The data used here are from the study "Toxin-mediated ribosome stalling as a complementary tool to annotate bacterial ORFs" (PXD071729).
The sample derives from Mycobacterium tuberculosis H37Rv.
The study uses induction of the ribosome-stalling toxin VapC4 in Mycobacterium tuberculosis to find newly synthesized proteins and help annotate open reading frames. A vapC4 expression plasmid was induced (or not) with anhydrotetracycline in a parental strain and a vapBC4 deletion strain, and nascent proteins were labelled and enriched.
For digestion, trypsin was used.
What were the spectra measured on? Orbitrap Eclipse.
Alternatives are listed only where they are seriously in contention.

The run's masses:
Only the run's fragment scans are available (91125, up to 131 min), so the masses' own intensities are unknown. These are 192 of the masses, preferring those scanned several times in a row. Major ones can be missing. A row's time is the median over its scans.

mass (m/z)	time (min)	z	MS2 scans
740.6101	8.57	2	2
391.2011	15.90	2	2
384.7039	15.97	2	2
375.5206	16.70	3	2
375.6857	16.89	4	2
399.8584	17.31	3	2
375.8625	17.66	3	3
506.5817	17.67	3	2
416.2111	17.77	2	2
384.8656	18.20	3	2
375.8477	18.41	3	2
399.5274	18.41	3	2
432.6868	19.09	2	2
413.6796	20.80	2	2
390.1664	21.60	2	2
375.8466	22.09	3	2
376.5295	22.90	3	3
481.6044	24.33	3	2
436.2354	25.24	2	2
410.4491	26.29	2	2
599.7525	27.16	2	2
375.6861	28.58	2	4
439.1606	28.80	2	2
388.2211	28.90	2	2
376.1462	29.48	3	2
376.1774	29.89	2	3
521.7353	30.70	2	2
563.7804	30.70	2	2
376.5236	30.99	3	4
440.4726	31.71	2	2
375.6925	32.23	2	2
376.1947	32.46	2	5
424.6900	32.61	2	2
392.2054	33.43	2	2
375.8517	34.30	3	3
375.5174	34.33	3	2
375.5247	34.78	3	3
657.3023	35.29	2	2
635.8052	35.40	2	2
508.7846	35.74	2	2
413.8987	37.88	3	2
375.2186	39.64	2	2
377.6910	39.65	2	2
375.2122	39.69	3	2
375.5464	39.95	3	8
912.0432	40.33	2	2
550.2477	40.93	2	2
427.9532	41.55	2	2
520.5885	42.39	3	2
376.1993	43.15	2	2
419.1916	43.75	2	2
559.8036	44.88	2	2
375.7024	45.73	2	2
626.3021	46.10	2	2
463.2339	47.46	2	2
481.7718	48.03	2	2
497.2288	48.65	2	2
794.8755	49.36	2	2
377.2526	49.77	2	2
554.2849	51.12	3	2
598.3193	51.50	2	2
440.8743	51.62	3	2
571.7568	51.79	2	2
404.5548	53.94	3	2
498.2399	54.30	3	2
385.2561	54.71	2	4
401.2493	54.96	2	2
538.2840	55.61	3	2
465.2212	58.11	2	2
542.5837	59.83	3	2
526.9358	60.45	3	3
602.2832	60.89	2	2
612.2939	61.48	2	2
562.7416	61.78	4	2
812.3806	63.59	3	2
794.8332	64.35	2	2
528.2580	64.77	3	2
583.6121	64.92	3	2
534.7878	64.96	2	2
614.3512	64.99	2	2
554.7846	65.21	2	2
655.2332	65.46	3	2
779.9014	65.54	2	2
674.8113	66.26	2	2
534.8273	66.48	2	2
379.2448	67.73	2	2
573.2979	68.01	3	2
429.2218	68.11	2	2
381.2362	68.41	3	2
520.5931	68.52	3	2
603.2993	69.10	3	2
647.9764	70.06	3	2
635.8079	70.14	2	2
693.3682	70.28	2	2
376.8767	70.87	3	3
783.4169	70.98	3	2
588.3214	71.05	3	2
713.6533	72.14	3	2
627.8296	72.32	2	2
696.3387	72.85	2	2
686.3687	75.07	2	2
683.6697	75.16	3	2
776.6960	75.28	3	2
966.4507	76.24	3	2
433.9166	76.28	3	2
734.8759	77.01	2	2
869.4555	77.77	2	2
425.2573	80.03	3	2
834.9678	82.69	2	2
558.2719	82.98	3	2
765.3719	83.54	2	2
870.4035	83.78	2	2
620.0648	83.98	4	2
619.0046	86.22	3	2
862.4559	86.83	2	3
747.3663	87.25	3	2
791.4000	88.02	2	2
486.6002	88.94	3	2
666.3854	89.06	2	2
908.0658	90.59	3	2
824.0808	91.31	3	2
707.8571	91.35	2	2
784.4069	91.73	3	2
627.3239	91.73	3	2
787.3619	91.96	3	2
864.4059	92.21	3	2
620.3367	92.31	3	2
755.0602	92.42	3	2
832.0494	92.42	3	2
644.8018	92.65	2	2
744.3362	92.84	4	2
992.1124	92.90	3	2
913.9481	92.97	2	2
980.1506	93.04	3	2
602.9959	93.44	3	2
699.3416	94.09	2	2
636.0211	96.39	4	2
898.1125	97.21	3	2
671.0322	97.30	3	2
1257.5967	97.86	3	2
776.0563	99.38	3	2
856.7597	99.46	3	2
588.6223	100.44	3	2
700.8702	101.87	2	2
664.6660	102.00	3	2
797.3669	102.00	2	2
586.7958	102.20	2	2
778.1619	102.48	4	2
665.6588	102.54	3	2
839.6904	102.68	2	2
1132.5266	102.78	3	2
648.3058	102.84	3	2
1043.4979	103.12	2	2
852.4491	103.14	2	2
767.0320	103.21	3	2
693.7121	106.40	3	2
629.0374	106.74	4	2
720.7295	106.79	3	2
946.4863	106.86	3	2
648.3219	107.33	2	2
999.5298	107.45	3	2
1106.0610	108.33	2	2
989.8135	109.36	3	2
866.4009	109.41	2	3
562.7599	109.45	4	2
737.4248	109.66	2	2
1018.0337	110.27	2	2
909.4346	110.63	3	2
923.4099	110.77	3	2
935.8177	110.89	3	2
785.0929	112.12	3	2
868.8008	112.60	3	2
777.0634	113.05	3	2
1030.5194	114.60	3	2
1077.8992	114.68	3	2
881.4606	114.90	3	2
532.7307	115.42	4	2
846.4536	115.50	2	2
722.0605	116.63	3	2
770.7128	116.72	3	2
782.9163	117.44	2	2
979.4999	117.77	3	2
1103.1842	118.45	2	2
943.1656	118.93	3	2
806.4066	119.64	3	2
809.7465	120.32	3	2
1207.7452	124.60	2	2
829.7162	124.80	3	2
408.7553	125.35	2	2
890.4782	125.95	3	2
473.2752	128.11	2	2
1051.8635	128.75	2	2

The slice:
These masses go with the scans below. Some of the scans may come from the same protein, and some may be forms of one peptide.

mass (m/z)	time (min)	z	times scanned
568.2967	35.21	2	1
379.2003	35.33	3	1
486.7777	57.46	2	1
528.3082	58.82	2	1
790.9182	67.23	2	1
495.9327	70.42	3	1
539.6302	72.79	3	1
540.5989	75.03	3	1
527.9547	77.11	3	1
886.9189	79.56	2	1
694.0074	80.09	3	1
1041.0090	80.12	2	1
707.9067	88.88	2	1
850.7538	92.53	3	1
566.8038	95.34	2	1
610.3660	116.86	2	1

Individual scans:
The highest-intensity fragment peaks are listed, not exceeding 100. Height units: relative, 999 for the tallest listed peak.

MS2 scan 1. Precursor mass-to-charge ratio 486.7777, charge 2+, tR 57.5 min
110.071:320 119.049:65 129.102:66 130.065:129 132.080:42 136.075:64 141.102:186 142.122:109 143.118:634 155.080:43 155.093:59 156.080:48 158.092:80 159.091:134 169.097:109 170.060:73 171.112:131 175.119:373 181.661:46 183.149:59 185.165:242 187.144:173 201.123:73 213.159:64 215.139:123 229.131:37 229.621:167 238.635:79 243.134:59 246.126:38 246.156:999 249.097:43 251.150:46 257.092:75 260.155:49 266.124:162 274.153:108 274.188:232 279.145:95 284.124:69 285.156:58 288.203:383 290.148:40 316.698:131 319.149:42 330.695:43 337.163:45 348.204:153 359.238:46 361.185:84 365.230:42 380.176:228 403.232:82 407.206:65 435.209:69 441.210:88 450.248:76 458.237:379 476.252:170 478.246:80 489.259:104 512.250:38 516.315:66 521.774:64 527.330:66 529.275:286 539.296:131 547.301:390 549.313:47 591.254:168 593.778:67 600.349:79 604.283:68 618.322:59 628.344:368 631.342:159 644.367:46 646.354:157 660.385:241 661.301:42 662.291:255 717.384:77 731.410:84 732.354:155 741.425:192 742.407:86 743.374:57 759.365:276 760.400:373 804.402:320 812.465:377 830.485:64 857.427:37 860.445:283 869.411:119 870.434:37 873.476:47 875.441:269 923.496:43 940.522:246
First choice: VLNGLSDVR (prob. 98%)
Source protein: Possible carboxylase (Rv1722, P71980)
Interpreted peaks:
y1-NH3	158.092
y1	175.119
a2	185.165
b2	213.159
y4-H2O^2	229.621
y2	274.188
y4-H2O	458.237
y4	476.252
y6-H2O	628.344
y6	646.354
y7-NH3	743.374
y7	760.400
y8	873.476
Further peaks fit a co-eluting peptide: AVPIHQAIVAPDAR/3 at m/z 486.61, with b2 171.112, y2 246.156, y3 361.185, y5 529.275, y7 741.425, y8 812.465, b8 830.485, y9 940.522

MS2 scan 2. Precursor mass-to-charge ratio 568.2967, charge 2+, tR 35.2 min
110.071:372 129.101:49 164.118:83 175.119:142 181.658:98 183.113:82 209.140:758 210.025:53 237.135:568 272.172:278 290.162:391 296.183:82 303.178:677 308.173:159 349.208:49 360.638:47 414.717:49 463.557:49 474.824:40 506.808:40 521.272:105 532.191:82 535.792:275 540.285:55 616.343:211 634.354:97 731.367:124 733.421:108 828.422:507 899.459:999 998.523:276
First choice: HVAPDVVDQR (prob. 99%)
Source protein: Phenyloxazoline synthase MbtB (mbtB, P9WQ63)
Interpreted peaks:
imm H	110.071
y1	175.119
a2	209.140
b2	237.135
b3-H2O	290.162
y2	303.178
b3	308.173
y7^2	414.717
y5	616.343
y6	731.367
y7	828.422
y8	899.459
y9	998.523

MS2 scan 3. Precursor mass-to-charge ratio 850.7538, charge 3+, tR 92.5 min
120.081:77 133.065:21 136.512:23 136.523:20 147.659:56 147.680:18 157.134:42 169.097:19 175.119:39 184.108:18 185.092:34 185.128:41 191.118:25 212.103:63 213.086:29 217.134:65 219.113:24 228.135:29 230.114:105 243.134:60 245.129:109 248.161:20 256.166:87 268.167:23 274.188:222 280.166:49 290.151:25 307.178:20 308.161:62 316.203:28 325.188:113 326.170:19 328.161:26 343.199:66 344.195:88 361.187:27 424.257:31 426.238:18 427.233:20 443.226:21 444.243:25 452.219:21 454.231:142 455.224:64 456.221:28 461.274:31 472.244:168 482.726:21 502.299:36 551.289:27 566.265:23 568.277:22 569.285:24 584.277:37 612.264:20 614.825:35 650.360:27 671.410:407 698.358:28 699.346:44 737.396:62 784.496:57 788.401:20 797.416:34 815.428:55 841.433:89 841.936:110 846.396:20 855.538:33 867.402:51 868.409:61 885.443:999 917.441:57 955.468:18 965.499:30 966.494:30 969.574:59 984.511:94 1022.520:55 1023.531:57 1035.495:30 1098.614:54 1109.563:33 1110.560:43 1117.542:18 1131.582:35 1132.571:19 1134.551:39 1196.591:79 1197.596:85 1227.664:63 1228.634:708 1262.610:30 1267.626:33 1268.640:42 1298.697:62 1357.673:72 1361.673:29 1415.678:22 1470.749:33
First choice: QAQQQPDAPAVFASSGDLSYAQLR via the M+2 peak (prob. 90%)
Source protein: Phenyloxazoline synthase MbtB (mbtB, P9WQ63)
Interpreted peaks:
imm F	120.081
y1	175.119
b3	328.161
b4	456.221
b5-H2O	566.265
b5	584.277
y5	650.360
y13-NH3^2	699.346
y6	737.396
y16^2	841.433
y16^2 isotope	841.936
b8	867.402
b8 isotope	868.409
y8	965.499
y8 isotope	966.494
y9	1022.520
y9 isotope	1023.531
b10	1035.495
y10	1109.563
y10 isotope	1110.560
b11-NH3	1117.542
b11	1134.551
y11	1196.591
y11 isotope	1197.596
y12	1267.626
y12 isotope	1268.640

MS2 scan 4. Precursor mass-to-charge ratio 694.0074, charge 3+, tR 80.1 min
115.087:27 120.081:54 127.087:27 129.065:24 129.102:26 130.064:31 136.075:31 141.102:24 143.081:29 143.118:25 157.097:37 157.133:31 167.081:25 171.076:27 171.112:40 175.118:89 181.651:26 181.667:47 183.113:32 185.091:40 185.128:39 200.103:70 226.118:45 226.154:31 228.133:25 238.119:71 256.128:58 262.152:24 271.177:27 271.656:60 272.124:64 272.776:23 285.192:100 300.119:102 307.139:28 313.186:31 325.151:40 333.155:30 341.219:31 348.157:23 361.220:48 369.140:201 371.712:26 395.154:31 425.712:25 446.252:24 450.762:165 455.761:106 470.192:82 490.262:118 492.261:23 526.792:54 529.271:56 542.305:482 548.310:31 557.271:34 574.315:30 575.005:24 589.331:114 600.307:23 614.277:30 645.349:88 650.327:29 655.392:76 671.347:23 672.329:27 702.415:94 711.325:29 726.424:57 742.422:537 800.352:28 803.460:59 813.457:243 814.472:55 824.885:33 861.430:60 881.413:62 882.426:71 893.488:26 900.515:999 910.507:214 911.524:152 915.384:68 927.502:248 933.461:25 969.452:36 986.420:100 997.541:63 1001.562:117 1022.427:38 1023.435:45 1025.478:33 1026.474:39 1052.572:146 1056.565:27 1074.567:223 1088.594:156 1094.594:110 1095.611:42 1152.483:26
First choice: LAAGDDAWDAPSPSALPAAQR (prob. 99%)
Source protein: Phenyloxazoline synthase MbtB (mbtB, P9WQ63)
Interpreted peaks:
a2	157.133
y1	175.118
b2	185.128
internal AAG	200.103
internal APS-H2O	238.119
internal APS	256.128
y5^2	271.656
internal SPS	272.124
a4	285.192
b4	313.186
y9^2	455.761
y5	542.305
y12-H2O^2	574.315
b7	614.277
y6	655.392
y7	726.424
b8	800.352
y8	813.457
y9-NH3	893.488
y9	910.507
b9	915.384
b10	986.420
y10	997.541
y11	1094.594

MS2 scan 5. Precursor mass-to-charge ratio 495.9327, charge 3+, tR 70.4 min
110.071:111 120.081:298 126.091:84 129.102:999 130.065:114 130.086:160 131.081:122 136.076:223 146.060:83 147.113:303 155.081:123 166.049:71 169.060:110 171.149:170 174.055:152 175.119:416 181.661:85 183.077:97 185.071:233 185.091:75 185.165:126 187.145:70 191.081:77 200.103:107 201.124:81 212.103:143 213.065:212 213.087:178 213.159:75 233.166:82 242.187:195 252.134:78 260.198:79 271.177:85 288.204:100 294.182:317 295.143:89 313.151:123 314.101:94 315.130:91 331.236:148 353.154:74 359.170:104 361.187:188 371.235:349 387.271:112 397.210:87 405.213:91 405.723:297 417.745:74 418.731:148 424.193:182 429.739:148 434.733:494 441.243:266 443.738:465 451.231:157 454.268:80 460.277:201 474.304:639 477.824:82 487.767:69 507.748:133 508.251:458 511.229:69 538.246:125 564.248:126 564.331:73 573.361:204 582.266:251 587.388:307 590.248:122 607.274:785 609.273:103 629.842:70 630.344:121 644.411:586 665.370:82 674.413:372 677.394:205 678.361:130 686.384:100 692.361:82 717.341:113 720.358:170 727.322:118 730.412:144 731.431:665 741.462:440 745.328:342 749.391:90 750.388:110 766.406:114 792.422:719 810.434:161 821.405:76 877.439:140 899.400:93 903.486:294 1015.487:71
First choice: SAAGHSAYPGLSVLR (prob. 99%)
Source protein: Phenyloxazoline synthase MbtB (mbtB, P9WQ63)
Interpreted peaks:
imm H	110.071
a2	131.081
imm Y	136.076
y1	175.119
internal AAG	200.103
b3-H2O	212.103
y2-NH3	271.177
y2	288.204
y7^2	371.235
y3	387.271
b5	424.193
internal PGLSV	454.268
y4	474.304
b6	511.229
b7-H2O	564.248
b7	582.266
y5	587.388
y6	644.411
b8-H2O	727.322
y7	741.462
b8	745.328
b10	899.400

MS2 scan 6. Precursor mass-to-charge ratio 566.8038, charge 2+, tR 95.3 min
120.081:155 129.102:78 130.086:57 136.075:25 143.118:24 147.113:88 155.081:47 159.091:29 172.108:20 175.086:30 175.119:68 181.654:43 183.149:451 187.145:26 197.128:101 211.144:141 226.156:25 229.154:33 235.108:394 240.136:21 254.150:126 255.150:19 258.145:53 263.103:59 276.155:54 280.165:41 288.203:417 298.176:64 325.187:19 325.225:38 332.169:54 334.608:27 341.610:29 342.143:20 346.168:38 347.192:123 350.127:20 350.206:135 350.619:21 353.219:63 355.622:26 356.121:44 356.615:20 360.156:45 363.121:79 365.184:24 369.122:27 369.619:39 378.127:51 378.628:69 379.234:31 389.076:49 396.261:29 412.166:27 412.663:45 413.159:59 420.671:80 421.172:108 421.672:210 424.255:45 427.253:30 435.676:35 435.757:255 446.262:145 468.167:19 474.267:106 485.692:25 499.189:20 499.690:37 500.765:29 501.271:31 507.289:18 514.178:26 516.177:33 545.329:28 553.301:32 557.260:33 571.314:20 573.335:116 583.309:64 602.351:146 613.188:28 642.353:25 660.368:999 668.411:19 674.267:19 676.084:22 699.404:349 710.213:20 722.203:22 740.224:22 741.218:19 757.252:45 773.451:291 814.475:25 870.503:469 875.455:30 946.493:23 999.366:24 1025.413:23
First choice: DFPISVADLR (prob. 99%)
Source protein: Phenyloxazoline synthase MbtB (mbtB, P9WQ63)
Interpreted peaks:
imm F	120.081
y1	175.119
internal PI-CO	183.149
internal PI	211.144
a2	235.108
internal SVA-H2O	240.136
internal SVA	258.145
b2	263.103
internal PIS-H2O	280.165
y2	288.203
internal PIS	298.176
b3-H2O	342.143
b3	360.156
y8^2	435.757
y4	474.267
y5	573.335
internal PISVAD	583.309
y6-H2O	642.353
y6	660.368
y7	773.451
y8	870.503

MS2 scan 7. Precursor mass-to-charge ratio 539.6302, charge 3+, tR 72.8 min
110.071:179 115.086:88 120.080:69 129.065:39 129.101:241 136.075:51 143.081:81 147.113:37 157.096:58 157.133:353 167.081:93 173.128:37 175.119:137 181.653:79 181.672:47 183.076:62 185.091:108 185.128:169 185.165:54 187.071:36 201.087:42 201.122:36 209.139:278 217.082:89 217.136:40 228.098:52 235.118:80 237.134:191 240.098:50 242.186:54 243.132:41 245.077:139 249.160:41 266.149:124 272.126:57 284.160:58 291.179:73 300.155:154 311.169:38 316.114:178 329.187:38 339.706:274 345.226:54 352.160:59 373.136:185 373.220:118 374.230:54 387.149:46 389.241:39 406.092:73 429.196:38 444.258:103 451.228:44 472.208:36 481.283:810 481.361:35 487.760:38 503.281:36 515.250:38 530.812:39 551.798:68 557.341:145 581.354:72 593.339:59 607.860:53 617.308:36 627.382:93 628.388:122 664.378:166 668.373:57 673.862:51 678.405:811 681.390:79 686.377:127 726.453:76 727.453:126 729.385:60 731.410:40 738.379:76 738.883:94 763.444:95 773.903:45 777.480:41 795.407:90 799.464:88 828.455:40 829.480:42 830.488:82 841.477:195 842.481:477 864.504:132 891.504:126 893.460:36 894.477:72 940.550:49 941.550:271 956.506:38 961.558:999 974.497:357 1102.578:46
First choice: LADEAGVPSVPHVIGR (prob. 99%)
Source protein: Possible carboxylase (Rv1722, P71980)
Interpreted peaks:
imm H	110.071
a2	157.133
y1	175.119
b2	185.128
internal VPS-H2O	266.149
internal VPS	284.160
y5^2	291.179
b3	300.155
internal ADE	316.114
y6^2	339.706
y3	345.226
internal DEAG	373.136
internal ADEA	387.149
y7^2	389.241
b4	429.196
y9^2	481.283
y10^2	530.812
y5	581.354
y6	678.405
y7	777.480
y8	864.504
y9	961.558
Further peaks fit a co-eluting peptide: HVDVPELLR/2 at m/z 539.31, with b2 237.134, b3 352.160, b4 451.228, y5 627.382, y6 726.453, y7 841.477, y8 940.550

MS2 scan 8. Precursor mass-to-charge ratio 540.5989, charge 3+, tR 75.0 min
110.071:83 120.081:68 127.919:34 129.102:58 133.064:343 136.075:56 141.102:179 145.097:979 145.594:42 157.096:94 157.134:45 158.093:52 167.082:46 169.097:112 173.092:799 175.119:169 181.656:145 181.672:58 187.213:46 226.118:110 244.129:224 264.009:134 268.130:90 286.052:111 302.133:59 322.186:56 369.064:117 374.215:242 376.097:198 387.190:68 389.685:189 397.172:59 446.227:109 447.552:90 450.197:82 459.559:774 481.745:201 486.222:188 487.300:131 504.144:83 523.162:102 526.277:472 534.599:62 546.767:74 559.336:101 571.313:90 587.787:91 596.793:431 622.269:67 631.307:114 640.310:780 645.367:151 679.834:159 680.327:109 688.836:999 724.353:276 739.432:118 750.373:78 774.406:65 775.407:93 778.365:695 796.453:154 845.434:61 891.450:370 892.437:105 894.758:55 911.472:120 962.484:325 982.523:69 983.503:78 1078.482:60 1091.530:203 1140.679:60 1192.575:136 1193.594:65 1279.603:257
First choice: TAAPSTEALHDGFFR (prob. 99%)
Source protein: Phenyloxazoline synthase MbtB (mbtB, P9WQ63)
Interpreted peaks:
imm H	110.071
imm F	120.081
internal AP-CO	141.102
a2	145.097
y1-NH3	158.093
internal AP	169.097
b2	173.092
y1	175.119
b3-H2O	226.118
b3	244.129
internal TEA	302.133
y2	322.186
y6^2	389.685
y7^2	446.227
y12^3	459.559
y8^2	481.745
internal PSTEA	486.222
y4	526.277
p-H2O^3	534.599
y10-H2O^2	587.787
y10^2	596.793
y11-H2O^2	631.307
y11^2	640.310
y12-H2O^2	679.834
y12-NH3^2	680.327
y12^2	688.836
y13^2	724.353
y6	778.365
y7	891.450
y8	962.484
y9	1091.530
y10	1192.575
y11	1279.603
Further peaks fit a co-eluting peptide: SATQAAAATAESALGAAR/3 at m/z 539.94, with y4 374.215, y5 487.300, y7 645.367, y8 774.406

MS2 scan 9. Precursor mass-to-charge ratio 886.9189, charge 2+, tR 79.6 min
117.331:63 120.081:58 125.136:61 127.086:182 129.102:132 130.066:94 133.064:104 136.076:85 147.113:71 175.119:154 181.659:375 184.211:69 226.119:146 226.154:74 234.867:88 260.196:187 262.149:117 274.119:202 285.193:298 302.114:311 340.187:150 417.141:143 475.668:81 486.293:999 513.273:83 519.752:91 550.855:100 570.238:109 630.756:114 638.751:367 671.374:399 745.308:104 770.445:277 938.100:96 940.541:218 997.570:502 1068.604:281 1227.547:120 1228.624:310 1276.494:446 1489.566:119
First choice: DWDQC[Carbamidomethyl]AGGIVGQPEIK (prob. 99%)
Source protein: Possible carboxylase (Rv1722, P71980)
Interpreted peaks:
y1-H2O	129.102
y1	147.113
internal QP	226.119
y2	260.196
a2	274.119
b2	302.114
internal PEI	340.187
b3	417.141
y4	486.293
y6	671.374
y7	770.445
y9	940.541
y10	997.570
y11	1068.604

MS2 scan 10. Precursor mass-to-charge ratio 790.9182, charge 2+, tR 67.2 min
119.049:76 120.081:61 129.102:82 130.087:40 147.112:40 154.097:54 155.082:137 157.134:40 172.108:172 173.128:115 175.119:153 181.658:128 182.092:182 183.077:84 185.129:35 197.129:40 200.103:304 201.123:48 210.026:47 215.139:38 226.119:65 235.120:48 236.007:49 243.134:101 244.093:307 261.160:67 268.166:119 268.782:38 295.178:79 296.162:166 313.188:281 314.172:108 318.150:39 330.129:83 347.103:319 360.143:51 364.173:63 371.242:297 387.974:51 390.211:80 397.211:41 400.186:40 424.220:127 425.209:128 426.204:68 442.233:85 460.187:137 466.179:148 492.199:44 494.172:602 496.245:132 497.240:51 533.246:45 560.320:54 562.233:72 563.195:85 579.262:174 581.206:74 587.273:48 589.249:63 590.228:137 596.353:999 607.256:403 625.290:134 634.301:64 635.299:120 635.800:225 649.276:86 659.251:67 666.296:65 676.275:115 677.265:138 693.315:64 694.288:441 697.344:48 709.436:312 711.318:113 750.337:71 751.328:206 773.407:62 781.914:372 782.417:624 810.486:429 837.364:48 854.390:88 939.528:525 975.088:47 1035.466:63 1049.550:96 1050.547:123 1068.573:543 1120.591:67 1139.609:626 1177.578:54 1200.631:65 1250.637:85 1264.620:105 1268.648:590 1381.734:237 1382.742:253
First choice: QAIEAEETLPQPVR (prob. 99%)
Source protein: Phenyloxazoline synthase MbtB (mbtB, P9WQ63)
Interpreted peaks:
internal AI-CO	157.134
a2	172.108
y1	175.119
b2-H2O	182.092
b2-NH3	183.077
internal AI	185.129
internal PV	197.129
b2	200.103
internal TL	215.139
internal PQ	226.119
internal IE	243.134
b3-H2O	295.178
b3-NH3	296.162
b3	313.188
internal AIE	314.172
internal EAE	330.129
internal EET	360.143
y3	371.242
b4-H2O	424.220
b4	442.233
b5-NH3	496.245
y5	596.353
b6-NH3	625.290
y6	709.436
p-H2O^2	781.914
p-H2O^2 isotope	782.417
y7	810.486
b8-H2O	854.390
y8	939.528
y9	1068.573
y10	1139.609
y11-H2O	1250.637
y11	1268.648
y12	1381.734
y12 isotope	1382.742

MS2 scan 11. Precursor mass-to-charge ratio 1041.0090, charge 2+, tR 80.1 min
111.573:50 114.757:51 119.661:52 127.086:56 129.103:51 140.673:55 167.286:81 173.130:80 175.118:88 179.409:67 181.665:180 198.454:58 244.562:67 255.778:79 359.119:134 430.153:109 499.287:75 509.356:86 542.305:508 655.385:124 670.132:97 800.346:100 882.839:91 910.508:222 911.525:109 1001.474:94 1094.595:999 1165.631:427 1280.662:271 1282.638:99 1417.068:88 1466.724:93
First choice: LAAGDDAWDAPSPSALPAAQR via the M+1 peak (prob. 90%)
Source protein: Phenyloxazoline synthase MbtB (mbtB, P9WQ63)
Interpreted peaks:
y1	175.118
internal AGDD	359.119
y5	542.305
y6	655.385
b8	800.346
y9	910.508
y11	1094.595
y12	1165.631
y13	1280.662
y14	1466.724

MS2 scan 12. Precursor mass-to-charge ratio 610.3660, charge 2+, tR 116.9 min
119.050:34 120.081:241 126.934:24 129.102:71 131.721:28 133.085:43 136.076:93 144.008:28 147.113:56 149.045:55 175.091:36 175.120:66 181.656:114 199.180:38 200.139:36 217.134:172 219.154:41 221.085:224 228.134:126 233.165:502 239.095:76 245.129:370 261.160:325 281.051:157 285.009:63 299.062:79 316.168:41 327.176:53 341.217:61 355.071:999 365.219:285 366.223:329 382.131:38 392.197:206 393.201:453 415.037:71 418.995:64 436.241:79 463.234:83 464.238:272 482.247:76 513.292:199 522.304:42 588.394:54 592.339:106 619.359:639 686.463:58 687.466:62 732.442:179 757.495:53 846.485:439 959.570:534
First choice: FLLNLPLFSR (prob. 99%)
Source protein: Phenyloxazoline synthase MbtB (mbtB, P9WQ63)
Interpreted peaks:
imm F	120.081
y1	175.120
internal LN-CO	200.139
internal LN	228.134
a2	233.165
b2	261.160
internal LLN	341.217
y3-NH3	392.197
y4	522.304
y5	619.359
y6	732.442
y7	846.485
y8	959.570

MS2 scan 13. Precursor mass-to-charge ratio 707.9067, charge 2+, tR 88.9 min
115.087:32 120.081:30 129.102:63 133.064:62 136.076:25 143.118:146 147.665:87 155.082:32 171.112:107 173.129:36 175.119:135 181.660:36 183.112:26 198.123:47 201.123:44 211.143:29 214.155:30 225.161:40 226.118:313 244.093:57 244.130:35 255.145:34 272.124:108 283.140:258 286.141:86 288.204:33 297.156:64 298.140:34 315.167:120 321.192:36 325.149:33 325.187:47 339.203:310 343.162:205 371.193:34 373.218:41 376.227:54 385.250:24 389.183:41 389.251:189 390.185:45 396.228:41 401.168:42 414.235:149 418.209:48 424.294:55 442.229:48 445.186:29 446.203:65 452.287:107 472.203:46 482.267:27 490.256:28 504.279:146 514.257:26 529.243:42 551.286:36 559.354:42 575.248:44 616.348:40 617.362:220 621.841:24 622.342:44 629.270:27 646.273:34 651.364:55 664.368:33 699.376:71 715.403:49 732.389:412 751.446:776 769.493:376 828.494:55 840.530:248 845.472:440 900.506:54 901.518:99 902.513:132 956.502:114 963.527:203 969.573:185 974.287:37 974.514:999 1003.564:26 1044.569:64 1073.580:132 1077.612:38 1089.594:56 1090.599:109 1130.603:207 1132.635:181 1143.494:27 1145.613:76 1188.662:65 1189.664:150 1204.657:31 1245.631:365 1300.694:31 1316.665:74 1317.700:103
First choice: IPQLPDPPALPTR (prob. 99%)
Source protein: Phenyloxazoline synthase MbtB (mbtB, P9WQ63)
Interpreted peaks:
y1	175.119
b2	211.143
b3-H2O	321.192
b3	339.203
y3	373.218
y7^2	376.227
a4	424.294
b4	452.287
y9^2	482.267
y12^2	651.364
b6	664.368
y7	751.446
y9	963.527
y11	1204.657
Further peaks fit a co-eluting peptide: VADGVELDIDTLR/2 at m/z 708.37, with b2 171.112, b3 286.141, y2 288.204, b4 343.162, y3 389.251, b5 442.229, y4 504.279, y5 617.362, y6 732.389, y7 845.472, y8 974.514, y9 1073.580, y10 1130.603, y11 1245.631, y12 1316.665

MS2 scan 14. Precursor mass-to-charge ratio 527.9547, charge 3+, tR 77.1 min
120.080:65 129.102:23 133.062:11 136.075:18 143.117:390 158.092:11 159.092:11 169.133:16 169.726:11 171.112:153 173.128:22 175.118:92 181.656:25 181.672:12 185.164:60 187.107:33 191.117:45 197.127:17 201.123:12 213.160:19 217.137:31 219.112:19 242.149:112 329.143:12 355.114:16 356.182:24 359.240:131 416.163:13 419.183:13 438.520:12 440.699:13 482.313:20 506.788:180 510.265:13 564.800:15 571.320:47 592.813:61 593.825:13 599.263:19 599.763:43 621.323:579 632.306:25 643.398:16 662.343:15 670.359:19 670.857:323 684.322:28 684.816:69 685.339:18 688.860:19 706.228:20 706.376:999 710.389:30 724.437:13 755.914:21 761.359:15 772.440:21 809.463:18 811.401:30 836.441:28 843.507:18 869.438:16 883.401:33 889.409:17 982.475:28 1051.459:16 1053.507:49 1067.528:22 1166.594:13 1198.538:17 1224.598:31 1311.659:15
First choice: AVAVGGDWVRPDLAR (prob. 99%)
Source protein: Phenyloxazoline synthase MbtB (mbtB, P9WQ63)
Interpreted peaks:
a2	143.117
y1-NH3	158.092
imm W	159.092
b2	171.112
y1	175.118
b3	242.149
internal VGGD	329.143
y3	359.240
y8^2	506.788
y5	571.320
y10^2	592.813
y11^2	621.323
y12-NH3^2	662.343
y12^2	670.857
y13^2	706.376
y6-NH3	710.389
y14^2	755.914
y7-NH3	809.463

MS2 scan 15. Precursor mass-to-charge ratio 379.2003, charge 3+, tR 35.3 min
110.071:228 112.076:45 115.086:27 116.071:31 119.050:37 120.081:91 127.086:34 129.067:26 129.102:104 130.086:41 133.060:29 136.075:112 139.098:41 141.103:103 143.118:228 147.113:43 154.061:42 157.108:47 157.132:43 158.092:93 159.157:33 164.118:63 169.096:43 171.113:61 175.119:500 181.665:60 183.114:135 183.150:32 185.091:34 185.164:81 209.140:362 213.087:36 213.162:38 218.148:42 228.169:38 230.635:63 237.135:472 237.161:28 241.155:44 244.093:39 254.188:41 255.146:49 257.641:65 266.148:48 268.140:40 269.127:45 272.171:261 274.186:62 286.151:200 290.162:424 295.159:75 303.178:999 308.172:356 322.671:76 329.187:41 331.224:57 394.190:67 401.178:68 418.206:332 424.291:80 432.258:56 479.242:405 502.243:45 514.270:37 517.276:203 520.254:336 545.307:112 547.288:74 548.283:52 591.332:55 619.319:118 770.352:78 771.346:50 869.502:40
The same neutral mass as scan 2, at another charge and at about the same time. Recurring here: that scan's b2, b3, y1 and y2.
First choice: HVAPDVVDQR (prob. 99%)
Source protein: Phenyloxazoline synthase MbtB (mbtB, P9WQ63)
Interpreted peaks:
imm H	110.071
internal AP-CO	141.103
internal VA-CO	143.118
y1-H2O	157.108
y1-NH3	158.092
internal AP	169.096
internal VA	171.113
y1	175.119
internal PD-CO	185.091
a2	209.140
internal PD	213.087
b2	237.135
internal DQ	244.093
y2-NH3	286.151
b3-H2O	290.162
y2	303.178
b3	308.172
y3-NH3	401.178
y3	418.206
b5-H2O	502.243
y4	517.276
b5	520.254
b6	619.319

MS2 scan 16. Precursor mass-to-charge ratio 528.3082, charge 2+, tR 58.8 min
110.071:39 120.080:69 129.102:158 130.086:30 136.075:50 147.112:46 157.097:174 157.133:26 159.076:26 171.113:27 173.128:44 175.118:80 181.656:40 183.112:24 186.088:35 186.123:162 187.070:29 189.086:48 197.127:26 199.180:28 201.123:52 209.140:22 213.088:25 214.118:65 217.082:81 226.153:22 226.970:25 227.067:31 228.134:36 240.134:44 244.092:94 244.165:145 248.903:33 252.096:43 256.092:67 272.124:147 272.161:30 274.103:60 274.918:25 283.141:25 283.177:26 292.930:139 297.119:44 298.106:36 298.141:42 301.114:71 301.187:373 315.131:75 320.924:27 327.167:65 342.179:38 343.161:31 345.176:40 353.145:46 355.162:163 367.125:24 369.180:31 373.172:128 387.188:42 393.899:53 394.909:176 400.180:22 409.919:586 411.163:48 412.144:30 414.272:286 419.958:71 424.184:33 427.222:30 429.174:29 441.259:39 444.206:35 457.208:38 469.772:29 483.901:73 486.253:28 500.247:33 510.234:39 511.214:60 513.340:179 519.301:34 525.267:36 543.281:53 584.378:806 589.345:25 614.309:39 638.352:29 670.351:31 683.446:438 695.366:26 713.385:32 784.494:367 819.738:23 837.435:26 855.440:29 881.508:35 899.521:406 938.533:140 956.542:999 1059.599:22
First choice: VGDTVAVLGPK (prob. 99%)
Source protein: Phenyloxazoline synthase MbtB (mbtB, P9WQ63)
Interpreted peaks:
a2	129.102
y1-NH3	130.086
y1	147.112
b2	157.097
internal VA	171.113
internal TV-CO	173.128
internal TV-H2O	183.112
internal DT-CO	189.086
internal TV	201.123
internal DT	217.082
y2-H2O	226.153
y2	244.165
internal GDT-H2O	256.092
b3	272.124
internal TVA	272.161
internal GDT	274.103
y3-H2O	283.177
y3	301.187
a4	345.176
b4-H2O	355.162
b4	373.172
internal DTVA	387.188
y4	414.272
y9-H2O^2	441.259
y10-H2O^2	469.772
y5	513.340
p-H2O^2	519.301
b6-H2O	525.267
b6	543.281
y6	584.378
y7	683.446
y8	784.494
y9-H2O	881.508
y9	899.521
y10-H2O	938.533
y10	956.542

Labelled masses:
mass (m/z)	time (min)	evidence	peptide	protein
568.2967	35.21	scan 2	HVAPDVVDQR	mbtB
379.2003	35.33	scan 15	HVAPDVVDQR	mbtB
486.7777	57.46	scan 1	VLNGLSDVR	Possible carboxylase (P71980)
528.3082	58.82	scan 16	VGDTVAVLGPK	mbtB
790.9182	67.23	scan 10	QAIEAEETLPQPVR	mbtB
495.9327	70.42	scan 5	SAAGHSAYPGLSVLR	mbtB
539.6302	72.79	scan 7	LADEAGVPSVPHVIGR	Possible carboxylase (P71980)
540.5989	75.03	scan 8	TAAPSTEALHDGFFR	mbtB
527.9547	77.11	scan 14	AVAVGGDWVRPDLAR	mbtB
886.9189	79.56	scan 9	DWDQC[Carbamidomethyl]AGGIVGQPEIK	Possible carboxylase (P71980)
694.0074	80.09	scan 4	LAAGDDAWDAPSPSALPAAQR	mbtB
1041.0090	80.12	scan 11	LAAGDDAWDAPSPSALPAAQR via the M+1 peak	mbtB
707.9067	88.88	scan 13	IPQLPDPPALPTR	mbtB
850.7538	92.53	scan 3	QAQQQPDAPAVFASSGDLSYAQLR via the M+2 peak	mbtB
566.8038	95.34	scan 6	DFPISVADLR	mbtB
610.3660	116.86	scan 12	FLLNLPLFSR	mbtB

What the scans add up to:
- Scans 1, 7 and 9: 3 peptides of Possible carboxylase (Rv1722, P71980). These scans cover residues 15-23, 149-164 and 205-220 of its 494 residues.
- Scans 2, 3, 4, 5, 6, 8, 10, 11, 12, 13, 14, 15 and 16: 11 peptides of Phenyloxazoline synthase MbtB (mbtB, P9WQ63). These scans cover residues 174-193, 267-280, 291-303, 360-369, 412-426, 516-536, 546-584, 601-611 and 808-822 of its 1414 residues.